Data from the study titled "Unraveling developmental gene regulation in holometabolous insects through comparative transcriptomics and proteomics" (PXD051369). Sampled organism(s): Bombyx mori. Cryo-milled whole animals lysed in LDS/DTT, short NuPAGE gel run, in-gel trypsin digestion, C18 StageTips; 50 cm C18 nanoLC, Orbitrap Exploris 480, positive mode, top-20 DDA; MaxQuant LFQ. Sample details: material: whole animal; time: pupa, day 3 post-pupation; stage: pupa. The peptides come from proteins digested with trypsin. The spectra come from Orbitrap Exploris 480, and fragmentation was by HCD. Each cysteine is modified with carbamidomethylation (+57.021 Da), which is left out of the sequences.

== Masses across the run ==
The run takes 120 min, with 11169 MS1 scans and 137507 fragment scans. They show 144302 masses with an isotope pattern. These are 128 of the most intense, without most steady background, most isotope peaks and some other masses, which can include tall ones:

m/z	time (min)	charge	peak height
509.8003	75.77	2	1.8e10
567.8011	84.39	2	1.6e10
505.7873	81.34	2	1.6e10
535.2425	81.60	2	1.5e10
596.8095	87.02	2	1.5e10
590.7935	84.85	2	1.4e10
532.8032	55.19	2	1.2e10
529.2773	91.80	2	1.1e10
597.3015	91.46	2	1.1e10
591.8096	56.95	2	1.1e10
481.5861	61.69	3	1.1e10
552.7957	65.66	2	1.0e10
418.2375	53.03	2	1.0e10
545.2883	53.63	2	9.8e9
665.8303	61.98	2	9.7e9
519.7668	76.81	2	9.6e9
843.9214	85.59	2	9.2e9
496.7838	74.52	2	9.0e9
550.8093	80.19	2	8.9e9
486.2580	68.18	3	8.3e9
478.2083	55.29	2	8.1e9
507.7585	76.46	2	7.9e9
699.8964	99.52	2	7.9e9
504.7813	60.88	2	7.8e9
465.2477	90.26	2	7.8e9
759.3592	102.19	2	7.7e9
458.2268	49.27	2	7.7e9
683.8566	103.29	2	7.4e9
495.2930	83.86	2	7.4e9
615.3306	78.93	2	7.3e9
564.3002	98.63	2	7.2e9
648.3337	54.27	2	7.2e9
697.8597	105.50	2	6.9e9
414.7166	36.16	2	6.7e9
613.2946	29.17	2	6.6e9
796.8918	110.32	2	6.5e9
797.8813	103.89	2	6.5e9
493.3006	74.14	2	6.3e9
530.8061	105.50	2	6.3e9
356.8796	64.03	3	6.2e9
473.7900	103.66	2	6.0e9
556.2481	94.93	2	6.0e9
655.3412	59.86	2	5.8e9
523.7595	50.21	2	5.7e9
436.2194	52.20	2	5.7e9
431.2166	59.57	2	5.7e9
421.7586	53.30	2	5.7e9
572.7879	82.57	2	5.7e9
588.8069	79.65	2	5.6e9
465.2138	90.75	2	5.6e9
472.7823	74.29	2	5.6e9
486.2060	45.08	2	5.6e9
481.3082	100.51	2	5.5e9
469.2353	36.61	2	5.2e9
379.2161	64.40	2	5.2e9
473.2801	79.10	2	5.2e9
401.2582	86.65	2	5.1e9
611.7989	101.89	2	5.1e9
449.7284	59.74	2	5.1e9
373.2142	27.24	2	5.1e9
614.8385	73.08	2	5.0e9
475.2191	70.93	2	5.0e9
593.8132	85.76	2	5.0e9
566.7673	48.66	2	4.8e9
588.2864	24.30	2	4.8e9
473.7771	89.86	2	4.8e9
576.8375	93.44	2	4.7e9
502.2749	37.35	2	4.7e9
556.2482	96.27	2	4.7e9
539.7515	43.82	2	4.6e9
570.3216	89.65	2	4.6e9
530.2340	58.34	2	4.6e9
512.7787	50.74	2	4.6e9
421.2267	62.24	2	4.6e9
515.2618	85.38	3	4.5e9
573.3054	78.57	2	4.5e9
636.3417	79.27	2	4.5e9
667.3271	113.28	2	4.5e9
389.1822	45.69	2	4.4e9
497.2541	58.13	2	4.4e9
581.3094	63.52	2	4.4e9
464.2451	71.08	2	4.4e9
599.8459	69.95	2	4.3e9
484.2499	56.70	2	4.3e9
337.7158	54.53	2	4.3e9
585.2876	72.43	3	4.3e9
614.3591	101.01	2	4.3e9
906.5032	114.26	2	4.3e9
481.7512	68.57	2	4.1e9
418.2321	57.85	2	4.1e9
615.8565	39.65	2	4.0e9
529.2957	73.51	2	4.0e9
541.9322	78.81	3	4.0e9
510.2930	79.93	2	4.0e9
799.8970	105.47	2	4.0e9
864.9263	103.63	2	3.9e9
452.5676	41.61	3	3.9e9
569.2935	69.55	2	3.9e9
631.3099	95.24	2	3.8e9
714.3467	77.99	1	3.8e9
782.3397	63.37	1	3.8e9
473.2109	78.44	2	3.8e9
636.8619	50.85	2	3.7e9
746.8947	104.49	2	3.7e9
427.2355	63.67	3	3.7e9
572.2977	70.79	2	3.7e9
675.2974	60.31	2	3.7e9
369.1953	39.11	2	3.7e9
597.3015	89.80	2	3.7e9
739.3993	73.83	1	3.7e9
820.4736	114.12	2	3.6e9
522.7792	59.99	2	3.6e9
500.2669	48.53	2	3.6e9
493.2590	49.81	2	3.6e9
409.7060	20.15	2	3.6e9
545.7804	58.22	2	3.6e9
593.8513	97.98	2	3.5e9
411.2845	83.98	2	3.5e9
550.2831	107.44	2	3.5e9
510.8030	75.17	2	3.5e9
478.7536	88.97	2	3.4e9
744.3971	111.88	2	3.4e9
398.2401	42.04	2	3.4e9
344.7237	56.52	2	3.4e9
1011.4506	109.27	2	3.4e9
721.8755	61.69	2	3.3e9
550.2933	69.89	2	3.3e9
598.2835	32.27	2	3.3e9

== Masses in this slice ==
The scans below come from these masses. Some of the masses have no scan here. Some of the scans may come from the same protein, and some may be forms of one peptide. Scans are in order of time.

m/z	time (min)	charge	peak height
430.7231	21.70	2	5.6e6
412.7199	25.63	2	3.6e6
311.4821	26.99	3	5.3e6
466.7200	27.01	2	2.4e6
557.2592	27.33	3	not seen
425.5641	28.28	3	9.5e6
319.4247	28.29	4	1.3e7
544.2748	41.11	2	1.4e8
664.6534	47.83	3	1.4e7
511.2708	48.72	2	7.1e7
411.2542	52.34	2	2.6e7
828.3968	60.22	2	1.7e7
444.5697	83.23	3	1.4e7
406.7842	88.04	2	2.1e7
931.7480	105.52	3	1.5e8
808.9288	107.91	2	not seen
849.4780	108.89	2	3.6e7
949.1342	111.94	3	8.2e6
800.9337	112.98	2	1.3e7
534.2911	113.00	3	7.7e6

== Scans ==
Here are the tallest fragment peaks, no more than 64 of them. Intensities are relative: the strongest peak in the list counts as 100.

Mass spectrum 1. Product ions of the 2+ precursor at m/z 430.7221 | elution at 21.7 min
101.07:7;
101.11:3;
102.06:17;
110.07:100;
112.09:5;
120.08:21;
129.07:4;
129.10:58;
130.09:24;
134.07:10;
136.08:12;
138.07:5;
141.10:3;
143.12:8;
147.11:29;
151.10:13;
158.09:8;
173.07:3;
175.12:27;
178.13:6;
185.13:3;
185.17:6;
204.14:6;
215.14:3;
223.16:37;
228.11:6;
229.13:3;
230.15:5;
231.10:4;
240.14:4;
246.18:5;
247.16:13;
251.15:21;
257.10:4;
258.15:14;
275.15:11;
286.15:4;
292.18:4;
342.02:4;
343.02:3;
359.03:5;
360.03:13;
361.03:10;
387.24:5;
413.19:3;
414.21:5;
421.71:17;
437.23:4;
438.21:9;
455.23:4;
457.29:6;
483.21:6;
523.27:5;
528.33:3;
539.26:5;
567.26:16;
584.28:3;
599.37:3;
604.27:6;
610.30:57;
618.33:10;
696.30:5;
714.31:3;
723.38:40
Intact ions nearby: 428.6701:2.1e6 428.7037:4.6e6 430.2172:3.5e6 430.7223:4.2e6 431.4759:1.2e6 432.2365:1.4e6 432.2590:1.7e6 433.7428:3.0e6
Fragment matches: 101.07 is imm Q; 110.07 is imm H; 112.09 is imm R-NH3; 136.08 is imm Y; 158.09 is y1-NH3; 175.12 is y1; 223.16 is a2; 251.15 is b2; 523.27 is y4; 610.30 is y5; 723.38 is y6
Best hit: HLSYQGR, probability 95%

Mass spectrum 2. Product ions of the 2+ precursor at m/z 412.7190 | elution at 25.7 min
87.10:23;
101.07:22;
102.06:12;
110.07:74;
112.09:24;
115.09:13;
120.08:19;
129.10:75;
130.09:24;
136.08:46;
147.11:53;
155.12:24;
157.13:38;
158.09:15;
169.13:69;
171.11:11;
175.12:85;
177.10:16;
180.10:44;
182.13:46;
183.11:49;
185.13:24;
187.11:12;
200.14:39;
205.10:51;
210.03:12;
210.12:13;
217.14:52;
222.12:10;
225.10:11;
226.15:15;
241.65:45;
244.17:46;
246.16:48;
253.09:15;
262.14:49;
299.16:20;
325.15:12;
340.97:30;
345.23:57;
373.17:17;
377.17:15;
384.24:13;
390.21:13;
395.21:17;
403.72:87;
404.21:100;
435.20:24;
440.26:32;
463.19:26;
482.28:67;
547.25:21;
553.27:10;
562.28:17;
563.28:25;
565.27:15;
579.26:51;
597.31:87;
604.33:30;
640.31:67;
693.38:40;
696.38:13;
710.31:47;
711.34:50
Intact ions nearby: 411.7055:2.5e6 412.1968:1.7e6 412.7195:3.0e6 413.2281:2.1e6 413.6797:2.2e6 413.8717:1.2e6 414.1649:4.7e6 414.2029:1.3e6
Fragment matches: 101.07 is imm Q; 112.09 is imm R-NH3; 136.08 is imm Y; 157.13 is a2; 158.09 is y1-NH3; 175.12 is y1; 185.13 is b2; 244.17 is a3; 390.21 is y3; 553.27 is y4; 640.31 is y5; 711.34 is y6
Best hit: LASYSQR, probability 85%

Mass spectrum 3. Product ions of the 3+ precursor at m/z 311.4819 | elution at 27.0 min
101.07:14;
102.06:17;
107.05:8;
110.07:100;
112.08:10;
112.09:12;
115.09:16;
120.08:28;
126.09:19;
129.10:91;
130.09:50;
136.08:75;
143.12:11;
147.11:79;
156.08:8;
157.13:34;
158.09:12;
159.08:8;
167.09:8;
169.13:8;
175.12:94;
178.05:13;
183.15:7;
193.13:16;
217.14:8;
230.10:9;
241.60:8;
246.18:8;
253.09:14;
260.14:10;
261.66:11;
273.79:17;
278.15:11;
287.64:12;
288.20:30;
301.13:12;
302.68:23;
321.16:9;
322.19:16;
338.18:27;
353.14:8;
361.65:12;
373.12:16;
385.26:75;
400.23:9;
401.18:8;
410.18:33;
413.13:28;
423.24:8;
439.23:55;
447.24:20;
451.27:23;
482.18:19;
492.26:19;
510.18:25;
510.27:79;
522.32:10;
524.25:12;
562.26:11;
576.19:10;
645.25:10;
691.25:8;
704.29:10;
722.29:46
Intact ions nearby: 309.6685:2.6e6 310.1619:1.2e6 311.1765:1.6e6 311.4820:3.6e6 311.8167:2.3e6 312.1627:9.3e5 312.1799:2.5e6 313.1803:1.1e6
Fragment matches: 110.07 is imm H; 129.10 is y1-H2O; 130.09 is y1-NH3; 136.08 is imm Y; 147.11 is y1; 183.15 is a2; 193.13 is b2-H2O; 273.79 is y6+++; 353.14 is y5-NH3++; 361.65 is y5++; 373.12 is PCD internal; 401.18 is y6-H2O++; 410.18 is y6++; 413.13 is CDH internal; 447.24 is y3; 510.18 is PCDH internal; 562.26 is y4; 576.19 is CDHY internal; 704.29 is y5-H2O; 722.29 is y5
Best hit: LPCDHYK, probability 90%

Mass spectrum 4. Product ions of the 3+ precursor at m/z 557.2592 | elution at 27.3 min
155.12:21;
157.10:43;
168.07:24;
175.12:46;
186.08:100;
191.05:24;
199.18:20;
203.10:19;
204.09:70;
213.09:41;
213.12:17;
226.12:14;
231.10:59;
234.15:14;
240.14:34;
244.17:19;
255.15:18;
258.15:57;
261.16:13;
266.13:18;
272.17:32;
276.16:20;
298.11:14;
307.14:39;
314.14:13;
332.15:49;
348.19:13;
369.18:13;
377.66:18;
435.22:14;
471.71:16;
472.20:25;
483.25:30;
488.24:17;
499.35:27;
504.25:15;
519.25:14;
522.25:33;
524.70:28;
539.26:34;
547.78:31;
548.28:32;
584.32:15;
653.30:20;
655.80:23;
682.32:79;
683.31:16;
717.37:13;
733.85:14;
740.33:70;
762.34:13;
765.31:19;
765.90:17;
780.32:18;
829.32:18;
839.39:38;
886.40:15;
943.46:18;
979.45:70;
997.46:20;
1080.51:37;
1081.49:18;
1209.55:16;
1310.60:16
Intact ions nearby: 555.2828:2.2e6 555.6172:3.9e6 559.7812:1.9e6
Fragment matches: no ion series assigned
Best hit: no peptide assigned

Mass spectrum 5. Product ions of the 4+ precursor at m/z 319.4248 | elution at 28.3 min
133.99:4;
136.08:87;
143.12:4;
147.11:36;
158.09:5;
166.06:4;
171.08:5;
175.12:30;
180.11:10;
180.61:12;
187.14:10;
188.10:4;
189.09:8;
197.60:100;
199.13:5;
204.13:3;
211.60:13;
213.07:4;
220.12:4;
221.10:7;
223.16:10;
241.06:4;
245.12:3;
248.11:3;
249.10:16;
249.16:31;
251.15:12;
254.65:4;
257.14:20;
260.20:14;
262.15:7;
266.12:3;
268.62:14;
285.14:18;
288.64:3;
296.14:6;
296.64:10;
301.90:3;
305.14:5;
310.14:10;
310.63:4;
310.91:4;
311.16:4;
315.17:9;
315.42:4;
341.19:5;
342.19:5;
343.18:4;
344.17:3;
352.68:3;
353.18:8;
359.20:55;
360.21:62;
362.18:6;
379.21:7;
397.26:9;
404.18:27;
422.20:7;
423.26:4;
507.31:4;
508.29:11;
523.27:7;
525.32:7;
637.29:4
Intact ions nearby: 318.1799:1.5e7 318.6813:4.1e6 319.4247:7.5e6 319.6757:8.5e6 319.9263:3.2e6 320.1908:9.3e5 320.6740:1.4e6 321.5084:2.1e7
Fragment matches: 147.11 is y1; 199.13 is y3++; 211.60 is b3++; 254.65 is y4-NH3++; 257.14 is a2; 260.20 is y2; 268.62 is b4++; 285.14 is b2; 310.14 is b5-H2O++; 310.63 is b5-NH3++; 315.17 is parent-NH3++++; 315.42 is parent-NH3++++ isotope; 397.26 is y3; 404.18 is b3-H2O; 422.20 is b3; 507.31 is y4-H2O; 508.29 is y4-NH3; 525.32 is y4; 637.29 is b5
Best hit: HFHNTLQHLK, probability 99%

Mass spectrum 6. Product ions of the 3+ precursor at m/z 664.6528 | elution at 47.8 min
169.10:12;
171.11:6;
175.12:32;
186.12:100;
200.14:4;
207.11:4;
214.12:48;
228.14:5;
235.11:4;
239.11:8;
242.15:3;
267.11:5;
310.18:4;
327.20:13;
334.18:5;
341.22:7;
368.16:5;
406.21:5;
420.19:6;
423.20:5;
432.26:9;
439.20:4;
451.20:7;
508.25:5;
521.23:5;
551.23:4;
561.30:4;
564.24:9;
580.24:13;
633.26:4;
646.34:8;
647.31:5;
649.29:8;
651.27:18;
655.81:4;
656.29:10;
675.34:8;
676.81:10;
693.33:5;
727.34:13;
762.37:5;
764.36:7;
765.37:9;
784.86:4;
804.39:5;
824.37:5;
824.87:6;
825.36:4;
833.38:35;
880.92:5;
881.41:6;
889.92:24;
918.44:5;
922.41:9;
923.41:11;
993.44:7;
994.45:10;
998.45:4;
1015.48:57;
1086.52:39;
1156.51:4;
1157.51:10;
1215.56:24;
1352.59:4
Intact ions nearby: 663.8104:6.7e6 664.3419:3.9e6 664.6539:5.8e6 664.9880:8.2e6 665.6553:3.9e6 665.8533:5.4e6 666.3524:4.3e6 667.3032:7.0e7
Fragment matches: 169.10 is AP internal; 175.12 is y1; 186.12 is a2; 214.12 is b2; 239.11 is TH internal; 267.11 is HE internal; 310.18 is b3-NH3; 327.20 is b3; 368.16 is THE internal; 432.26 is y4; 439.20 is THEA internal; 451.20 is PDTH internal; 508.25 is y9++; 561.30 is y5; 580.24 is PDTHE internal; 651.27 is PDTHEA internal; 675.34 is y6; 676.81 is y12++; 727.34 is y13++; 804.39 is y7; 824.37 is y15-H2O++; 824.87 is y15-NH3++; 833.38 is y15++; 880.92 is y16-H2O++; 881.41 is y16-NH3++; 889.92 is y16++; 918.44 is y8; 998.45 is y9-NH3; 1015.48 is y9; 1086.52 is y10; 1215.56 is y11
Best hit: NVLPDTHEAPNENEGTVR, probability 99%
Probably co-isolated: AVYACLQDSSGR/2 at m/z 663.81, with 171.11 is b2; 334.18 is b3; 406.21 is y4; 521.23 is y5; 649.29 is y6; 762.37 is y7; 922.41 is y8; 993.44 is y9; 1156.51 is y10

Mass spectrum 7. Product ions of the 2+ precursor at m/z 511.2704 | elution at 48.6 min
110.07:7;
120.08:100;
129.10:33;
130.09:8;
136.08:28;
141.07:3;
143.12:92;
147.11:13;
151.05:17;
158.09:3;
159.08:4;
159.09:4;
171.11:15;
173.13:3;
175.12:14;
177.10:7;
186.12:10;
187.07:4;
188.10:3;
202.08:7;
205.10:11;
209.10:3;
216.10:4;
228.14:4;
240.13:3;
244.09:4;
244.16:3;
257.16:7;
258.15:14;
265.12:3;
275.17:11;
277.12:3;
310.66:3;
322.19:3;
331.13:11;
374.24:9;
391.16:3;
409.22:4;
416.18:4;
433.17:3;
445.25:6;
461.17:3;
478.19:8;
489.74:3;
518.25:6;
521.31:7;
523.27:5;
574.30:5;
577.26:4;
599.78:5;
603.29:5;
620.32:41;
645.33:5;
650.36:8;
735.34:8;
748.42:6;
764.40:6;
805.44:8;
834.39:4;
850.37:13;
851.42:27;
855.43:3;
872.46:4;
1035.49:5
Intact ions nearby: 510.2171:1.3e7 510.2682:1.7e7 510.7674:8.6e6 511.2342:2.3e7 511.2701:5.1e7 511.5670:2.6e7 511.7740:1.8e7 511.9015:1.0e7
Fragment matches: no ion series assigned
Best hit: unidentified
A peptide near this m/z would explain some peaks: FGEYGKDDPNSFR/3 at m/z 511.23, with 175.12 is y1; 205.10 is b2; 322.19 is y2; 523.27 is y4; 620.32 is y5; 735.34 is y6; 850.37 is y7; 1035.49 is y9

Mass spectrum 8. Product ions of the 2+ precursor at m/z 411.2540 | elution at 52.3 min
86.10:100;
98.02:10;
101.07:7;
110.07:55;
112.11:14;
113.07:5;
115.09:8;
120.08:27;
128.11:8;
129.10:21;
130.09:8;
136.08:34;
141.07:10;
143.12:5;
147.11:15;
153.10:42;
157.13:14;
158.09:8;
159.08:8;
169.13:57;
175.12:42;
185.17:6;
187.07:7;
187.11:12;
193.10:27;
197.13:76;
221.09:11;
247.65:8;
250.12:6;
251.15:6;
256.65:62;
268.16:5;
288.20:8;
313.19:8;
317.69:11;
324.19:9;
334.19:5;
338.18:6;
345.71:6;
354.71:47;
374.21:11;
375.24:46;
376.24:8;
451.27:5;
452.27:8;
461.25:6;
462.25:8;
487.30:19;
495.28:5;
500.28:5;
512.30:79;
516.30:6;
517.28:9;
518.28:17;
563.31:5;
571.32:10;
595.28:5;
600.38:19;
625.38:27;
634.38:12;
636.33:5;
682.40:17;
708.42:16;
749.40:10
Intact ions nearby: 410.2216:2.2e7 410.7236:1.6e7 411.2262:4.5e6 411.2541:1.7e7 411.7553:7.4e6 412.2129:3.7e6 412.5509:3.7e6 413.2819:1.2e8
Fragment matches: no ion series assigned
Best hit: no confident match

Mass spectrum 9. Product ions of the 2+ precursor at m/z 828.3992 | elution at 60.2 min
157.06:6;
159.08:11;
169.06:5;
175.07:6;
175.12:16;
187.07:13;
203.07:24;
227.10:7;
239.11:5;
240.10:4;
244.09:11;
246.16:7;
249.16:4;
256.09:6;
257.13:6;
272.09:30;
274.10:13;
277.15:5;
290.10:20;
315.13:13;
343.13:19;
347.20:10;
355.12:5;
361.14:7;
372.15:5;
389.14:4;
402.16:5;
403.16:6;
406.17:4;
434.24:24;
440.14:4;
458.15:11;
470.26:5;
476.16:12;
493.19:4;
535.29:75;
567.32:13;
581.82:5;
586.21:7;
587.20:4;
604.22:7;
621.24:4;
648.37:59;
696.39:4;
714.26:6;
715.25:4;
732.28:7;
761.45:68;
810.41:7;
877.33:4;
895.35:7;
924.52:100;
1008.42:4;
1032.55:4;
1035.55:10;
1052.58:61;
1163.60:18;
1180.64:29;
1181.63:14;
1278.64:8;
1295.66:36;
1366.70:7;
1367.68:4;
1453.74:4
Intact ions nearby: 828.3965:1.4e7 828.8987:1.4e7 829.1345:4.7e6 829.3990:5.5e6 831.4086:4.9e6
Fragment matches: 159.08 is SA internal; 175.07 is a2; 175.12 is y1; 187.07 is AD internal; 203.07 is b2; 244.09 is DQ internal; 246.16 is y2; 249.16 is YL-CO internal; 256.09 is DSA-H2O internal; 257.13 is QQ internal; 272.09 is b3-H2O; 274.10 is DSA internal; 277.15 is YL internal; 290.10 is b3; 315.13 is ADQ internal; 343.13 is b4-H2O; 347.20 is y3; 361.14 is b4; 372.15 is DQQ internal; 402.16 is SADQ internal; 434.24 is y4; 458.15 is b5-H2O; 476.16 is b5; 535.29 is y5; 581.82 is y10-H2O++; 586.21 is b6-H2O; 587.20 is b6-NH3; 604.22 is b6; 648.37 is y6; 714.26 is b7-H2O; 732.28 is b7; 761.45 is y7; 877.33 is b8-H2O; 895.35 is b8; 924.52 is y8; 1035.55 is y9-NH3; 1052.58 is y9; 1163.60 is y10-NH3; 1180.64 is y10; 1278.64 is y11-NH3; 1295.66 is y11; 1366.70 is y12; 1453.74 is y13
Best hit: SDSADQQYLITSTAR, probability 99%

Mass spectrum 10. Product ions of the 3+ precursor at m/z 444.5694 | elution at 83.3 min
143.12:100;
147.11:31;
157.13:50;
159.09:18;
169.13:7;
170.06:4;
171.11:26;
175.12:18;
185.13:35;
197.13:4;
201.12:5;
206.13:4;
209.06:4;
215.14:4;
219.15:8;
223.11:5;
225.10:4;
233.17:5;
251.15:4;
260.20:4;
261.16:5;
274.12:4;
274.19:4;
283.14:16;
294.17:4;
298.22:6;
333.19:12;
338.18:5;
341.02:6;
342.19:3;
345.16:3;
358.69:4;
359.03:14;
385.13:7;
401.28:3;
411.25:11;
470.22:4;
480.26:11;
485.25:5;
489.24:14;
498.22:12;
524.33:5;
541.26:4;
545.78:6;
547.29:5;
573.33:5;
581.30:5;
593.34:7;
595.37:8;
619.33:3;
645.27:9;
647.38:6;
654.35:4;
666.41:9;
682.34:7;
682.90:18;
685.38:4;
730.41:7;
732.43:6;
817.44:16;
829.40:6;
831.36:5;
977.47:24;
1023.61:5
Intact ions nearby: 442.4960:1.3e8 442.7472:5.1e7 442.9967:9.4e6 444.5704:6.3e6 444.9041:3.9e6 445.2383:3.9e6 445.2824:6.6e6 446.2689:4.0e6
Fragment matches: 143.12 is a2; 147.11 is y1; 157.13 is AL-CO internal; 159.09 is imm W; 171.11 is b2; 185.13 is AL internal; 225.10 is SH internal; 233.17 is LF-CO internal; 251.15 is HL internal; 261.16 is LF internal; 274.12 is LC internal; 333.19 is y2; 338.18 is SHL internal; 345.16 is ALC internal; 385.13 is CSH internal; 480.26 is y3; 485.25 is SHLF internal; 489.24 is y7++; 498.22 is LCSH internal; 545.78 is y8++; 581.30 is y9++; 593.34 is y4; 730.41 is y5; 817.44 is y6; 977.47 is y7
Best hit: AVALCSHLFWK, probability 99%

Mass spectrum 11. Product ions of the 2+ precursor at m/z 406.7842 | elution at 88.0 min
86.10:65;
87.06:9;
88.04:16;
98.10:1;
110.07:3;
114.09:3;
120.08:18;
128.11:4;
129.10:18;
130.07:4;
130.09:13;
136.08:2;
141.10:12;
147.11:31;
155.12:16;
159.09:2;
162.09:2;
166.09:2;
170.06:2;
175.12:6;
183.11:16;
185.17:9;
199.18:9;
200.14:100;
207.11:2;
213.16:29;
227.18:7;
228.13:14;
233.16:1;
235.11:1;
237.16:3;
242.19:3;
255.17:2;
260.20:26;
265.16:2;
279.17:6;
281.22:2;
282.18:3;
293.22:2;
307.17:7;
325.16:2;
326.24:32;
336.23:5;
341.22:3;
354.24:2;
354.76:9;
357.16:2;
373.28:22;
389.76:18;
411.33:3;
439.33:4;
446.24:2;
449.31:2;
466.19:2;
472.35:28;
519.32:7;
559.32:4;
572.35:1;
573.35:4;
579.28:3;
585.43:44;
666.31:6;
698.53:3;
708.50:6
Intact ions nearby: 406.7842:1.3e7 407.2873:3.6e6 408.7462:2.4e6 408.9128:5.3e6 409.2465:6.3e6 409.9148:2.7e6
Fragment matches: 86.10 is imm L/I; 87.06 is a1; 129.10 is y1-H2O; 130.09 is y1-NH3; 147.11 is y1; 185.17 is LV-CO internal; 199.18 is IL-CO internal; 200.14 is a2; 213.16 is LV internal; 227.18 is IL internal; 228.13 is b2; 242.19 is y2-H2O; 260.20 is y2; 293.22 is y5++; 326.24 is ILV internal; 341.22 is b3; 373.28 is y3; 439.33 is ILVL internal; 472.35 is y4; 585.43 is y5
Best hit: NILVLIK, probability 98%

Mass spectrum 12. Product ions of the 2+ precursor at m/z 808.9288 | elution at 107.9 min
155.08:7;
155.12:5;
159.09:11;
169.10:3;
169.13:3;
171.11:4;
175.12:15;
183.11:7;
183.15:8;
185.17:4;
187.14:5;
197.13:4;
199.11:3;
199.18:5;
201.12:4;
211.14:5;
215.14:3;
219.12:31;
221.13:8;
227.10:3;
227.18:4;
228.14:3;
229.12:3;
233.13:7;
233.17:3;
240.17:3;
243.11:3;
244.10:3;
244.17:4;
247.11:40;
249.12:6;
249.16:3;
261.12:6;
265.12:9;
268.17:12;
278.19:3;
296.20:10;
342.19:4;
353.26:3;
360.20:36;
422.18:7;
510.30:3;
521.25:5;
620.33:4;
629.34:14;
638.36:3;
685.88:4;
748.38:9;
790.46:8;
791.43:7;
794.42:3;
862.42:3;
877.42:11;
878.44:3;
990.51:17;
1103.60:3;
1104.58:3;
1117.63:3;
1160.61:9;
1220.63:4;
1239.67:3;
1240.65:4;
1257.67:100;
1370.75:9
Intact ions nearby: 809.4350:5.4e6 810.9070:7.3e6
Fragment matches: 155.08 is PG internal; 171.11 is GI internal; 175.12 is y1; 183.11 is b2-CH4SO; 183.15 is LP-CO internal; 199.18 is IL-CO internal; 211.14 is LP internal; 219.12 is a2; 227.18 is IL internal; 228.14 is QV internal; 247.11 is b2; 268.17 is LPG internal; 296.20 is b3-CH4SO; 342.19 is b3-H2O; 360.20 is b3; 422.18 is y3; 510.30 is PGILE internal; 521.25 is y4; 629.34 is y11++; 638.36 is PGILEQ internal; 685.88 is y12++; 748.38 is y6; 877.42 is y7; 990.51 is y8; 1103.60 is y9; 1160.61 is y10; 1257.67 is y11; 1370.75 is y12
Best hit: M(+15.99)VLPGILEQVVSCR, probability 99%

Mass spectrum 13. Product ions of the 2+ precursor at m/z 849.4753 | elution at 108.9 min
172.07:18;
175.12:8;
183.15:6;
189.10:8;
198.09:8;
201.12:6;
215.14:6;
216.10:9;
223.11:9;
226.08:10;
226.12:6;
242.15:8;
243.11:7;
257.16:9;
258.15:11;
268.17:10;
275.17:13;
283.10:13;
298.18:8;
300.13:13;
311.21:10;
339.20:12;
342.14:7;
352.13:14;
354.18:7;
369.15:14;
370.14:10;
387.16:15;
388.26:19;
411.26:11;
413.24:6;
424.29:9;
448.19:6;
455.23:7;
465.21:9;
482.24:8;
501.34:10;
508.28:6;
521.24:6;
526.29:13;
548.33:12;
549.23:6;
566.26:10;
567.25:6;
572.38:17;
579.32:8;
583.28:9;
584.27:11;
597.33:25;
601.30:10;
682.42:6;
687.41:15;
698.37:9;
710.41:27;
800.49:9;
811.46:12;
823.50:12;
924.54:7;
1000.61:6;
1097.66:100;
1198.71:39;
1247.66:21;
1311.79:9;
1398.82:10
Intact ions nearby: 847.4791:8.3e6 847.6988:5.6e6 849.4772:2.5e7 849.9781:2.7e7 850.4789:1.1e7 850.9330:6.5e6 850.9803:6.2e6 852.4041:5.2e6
Fragment matches: 172.07 is b2; 198.09 is QS-H2O internal; 201.12 is SL internal; 215.14 is LT internal; 216.10 is QS internal; 242.15 is IQ internal; 243.11 is NQ internal; 257.16 is y2-H2O; 258.15 is y2-NH3; 275.17 is y2; 283.10 is b3-NH3; 298.18 is PSL internal; 300.13 is b3; 369.15 is b4-H2O; 370.14 is b4-NH3; 387.16 is b4; 388.26 is y3; 411.26 is PSLI internal; 413.24 is LIDA internal; 482.24 is b5-H2O; 501.34 is y4; 526.29 is PSLID internal; 572.38 is y5; 583.28 is b6-H2O; 584.27 is b6-NH3; 597.33 is PSLIDA internal; 601.30 is b6; 687.41 is y6; 800.49 is y7; 1000.61 is y9; 1097.66 is y10; 1198.71 is y11; 1311.79 is y12; 1398.82 is y13
Best hit: GNQSLTPSLIDAIIQK, probability 99%

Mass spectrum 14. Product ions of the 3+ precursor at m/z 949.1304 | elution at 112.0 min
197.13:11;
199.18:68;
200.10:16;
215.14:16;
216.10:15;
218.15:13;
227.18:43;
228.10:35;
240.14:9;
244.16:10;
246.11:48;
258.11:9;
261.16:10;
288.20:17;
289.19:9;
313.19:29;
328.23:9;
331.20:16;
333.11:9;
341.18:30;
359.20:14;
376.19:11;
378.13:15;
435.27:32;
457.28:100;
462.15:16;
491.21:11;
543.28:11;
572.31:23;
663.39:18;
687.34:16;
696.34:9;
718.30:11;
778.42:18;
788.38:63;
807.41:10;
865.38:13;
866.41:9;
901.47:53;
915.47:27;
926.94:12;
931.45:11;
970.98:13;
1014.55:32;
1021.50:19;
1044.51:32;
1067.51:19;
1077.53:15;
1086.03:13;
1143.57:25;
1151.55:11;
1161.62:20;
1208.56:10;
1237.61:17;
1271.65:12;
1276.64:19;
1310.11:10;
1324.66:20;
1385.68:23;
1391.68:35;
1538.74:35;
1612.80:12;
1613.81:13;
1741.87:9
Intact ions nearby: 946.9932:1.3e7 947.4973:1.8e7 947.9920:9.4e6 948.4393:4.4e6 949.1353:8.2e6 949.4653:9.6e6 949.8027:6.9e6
Fragment matches: no ion series assigned
Best hit: unassigned
A peptide near this m/z would explain some peaks: SGTIFDDFLITDDPAAAK/2 at m/z 948.97, with 218.15 is y2; 246.11 is b3; 289.19 is y3; 359.20 is b4; 457.28 is y5; 572.31 is y6; 687.34 is y7; 788.38 is y8; 901.47 is y9; 1014.55 is y10; 1161.62 is y11; 1276.64 is y12; 1391.68 is y13; 1538.74 is y14

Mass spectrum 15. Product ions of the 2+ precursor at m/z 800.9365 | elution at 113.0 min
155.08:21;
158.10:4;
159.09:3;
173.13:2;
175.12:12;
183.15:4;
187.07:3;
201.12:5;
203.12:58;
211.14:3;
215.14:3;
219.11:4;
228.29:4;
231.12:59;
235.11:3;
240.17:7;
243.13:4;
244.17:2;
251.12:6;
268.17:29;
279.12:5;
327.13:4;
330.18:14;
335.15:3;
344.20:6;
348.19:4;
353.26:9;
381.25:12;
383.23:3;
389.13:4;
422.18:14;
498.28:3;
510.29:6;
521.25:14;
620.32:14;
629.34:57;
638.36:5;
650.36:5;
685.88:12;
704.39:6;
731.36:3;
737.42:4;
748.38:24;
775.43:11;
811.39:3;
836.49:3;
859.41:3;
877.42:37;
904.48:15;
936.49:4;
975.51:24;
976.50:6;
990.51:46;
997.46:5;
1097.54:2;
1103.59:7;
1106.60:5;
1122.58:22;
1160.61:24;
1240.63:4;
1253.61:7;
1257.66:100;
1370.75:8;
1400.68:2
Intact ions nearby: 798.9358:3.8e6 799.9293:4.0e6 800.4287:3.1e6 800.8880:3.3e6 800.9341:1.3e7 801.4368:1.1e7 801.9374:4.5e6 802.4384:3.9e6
Relative to scan 12, the neutral mass is about 15.98 Da lighter. Recurring here: scan 12's y7, y8, y9, y10, y11, y11++, y12 and y12++.
Fragment matches: 155.08 is PG internal; 175.12 is y1; 183.15 is LP-CO internal; 203.12 is a2; 211.14 is LP internal; 215.14 is LE-CO internal; 231.12 is b2; 243.13 is LE internal; 268.17 is LPG internal; 335.15 is y2; 344.20 is b3; 381.25 is LPGI internal; 422.18 is y3; 498.28 is b5; 510.29 is PGILE internal; 521.25 is y4; 620.32 is y5; 629.34 is y11++; 638.36 is PGILEQ internal; 685.88 is y12++; 731.36 is y6-NH3; 748.38 is y6; 859.41 is y7-H2O; 877.42 is y7; 990.51 is y8; 1103.59 is y9; 1160.61 is y10; 1240.63 is y11-NH3; 1257.66 is y11; 1370.75 is y12
Best hit: MVLPGILEQVVSCR, probability 90%

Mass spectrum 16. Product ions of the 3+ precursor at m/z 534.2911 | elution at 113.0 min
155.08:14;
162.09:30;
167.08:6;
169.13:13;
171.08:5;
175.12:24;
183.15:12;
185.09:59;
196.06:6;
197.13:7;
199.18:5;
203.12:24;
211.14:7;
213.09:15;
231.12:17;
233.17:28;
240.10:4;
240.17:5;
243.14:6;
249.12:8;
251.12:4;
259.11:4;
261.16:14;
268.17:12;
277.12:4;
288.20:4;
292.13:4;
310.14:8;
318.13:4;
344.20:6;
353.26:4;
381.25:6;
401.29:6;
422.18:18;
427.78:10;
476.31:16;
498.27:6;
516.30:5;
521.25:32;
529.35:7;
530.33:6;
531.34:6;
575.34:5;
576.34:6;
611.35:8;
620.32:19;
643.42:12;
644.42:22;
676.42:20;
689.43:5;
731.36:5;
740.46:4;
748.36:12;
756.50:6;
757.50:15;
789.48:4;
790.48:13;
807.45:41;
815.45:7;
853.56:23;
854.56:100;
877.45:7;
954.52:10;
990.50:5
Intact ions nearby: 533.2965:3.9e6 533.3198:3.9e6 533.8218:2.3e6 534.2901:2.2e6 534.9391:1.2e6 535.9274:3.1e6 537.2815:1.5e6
Same neutral mass as scan 15, in a different charge state and at about the same time. Recurring here: that scan's b2, b3, b5, y1, y3, y4, y5 and y8.
Fragment matches: 175.12 is y1; 203.12 is a2; 231.12 is b2; 268.17 is LPG internal; 318.13 is y2-NH3; 344.20 is b3; 381.25 is LPGI internal; 422.18 is y3; 498.27 is b5; 521.25 is y4; 620.32 is y5; 731.36 is y6-NH3; 990.50 is y8
Best hit: MVLPGILEQVVSCR, probability 99%

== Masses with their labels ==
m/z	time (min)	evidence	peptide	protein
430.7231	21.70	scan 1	HLSYQGR	Vacuolar protein sorting-associated protein 35 (A0A8R2G9L0)
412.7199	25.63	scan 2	LASYSQR	Vacuolar protein sorting-associated protein 35 (A0A8R2G9L0)
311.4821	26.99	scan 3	LPCDHYK	Vacuolar protein sorting-associated protein 35 (A0A8R2G9L0)
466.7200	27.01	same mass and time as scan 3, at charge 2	LPCDHYK	Vacuolar protein sorting-associated protein 35 (A0A8R2G9L0)
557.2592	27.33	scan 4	unknown	-
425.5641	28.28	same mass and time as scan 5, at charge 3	HFHNTLQHLK	Vacuolar protein sorting-associated protein 35 (A0A8R2G9L0)
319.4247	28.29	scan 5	HFHNTLQHLK	Vacuolar protein sorting-associated protein 35 (A0A8R2G9L0)
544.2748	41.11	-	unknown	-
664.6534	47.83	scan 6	NVLPDTHEAPNENEGTVR	Vacuolar protein sorting-associated protein 35 (A0A8R2G9L0)
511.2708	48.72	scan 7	unknown	-
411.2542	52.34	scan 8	unknown	-
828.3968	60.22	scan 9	SDSADQQYLITSTAR	Vacuolar protein sorting-associated protein 35 (A0A8R2G9L0)
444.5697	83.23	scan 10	AVALCSHLFWK	Vacuolar protein sorting-associated protein 35 (A0A8R2G9L0)
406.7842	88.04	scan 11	NILVLIK	Vacuolar protein sorting-associated protein 35 (A0A8R2G9L0)
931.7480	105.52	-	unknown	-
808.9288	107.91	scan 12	M(+15.99)VLPGILEQVVSCR	Vacuolar protein sorting-associated protein 35 (A0A8R2G9L0)
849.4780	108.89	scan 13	GNQSLTPSLIDAIIQK	Vacuolar protein sorting-associated protein 35 (A0A8R2G9L0)
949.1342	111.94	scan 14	unknown	-
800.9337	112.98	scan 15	MVLPGILEQVVSCR	Vacuolar protein sorting-associated protein 35 (A0A8R2G9L0)
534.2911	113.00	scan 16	MVLPGILEQVVSCR	Vacuolar protein sorting-associated protein 35 (A0A8R2G9L0)

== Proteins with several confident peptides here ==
- Scans 1, 2, 3, 5, 6, 9, 10, 11, 12, 13, 15 and 16: 10 peptides of Vacuolar protein sorting-associated protein 35 (A0A8R2G9L0). These scans cover residues 174-191, 255-268, 320-326, 431-444, 454-460, 527-541, 696-706, 761-776 and 796-805 of its 824 residues.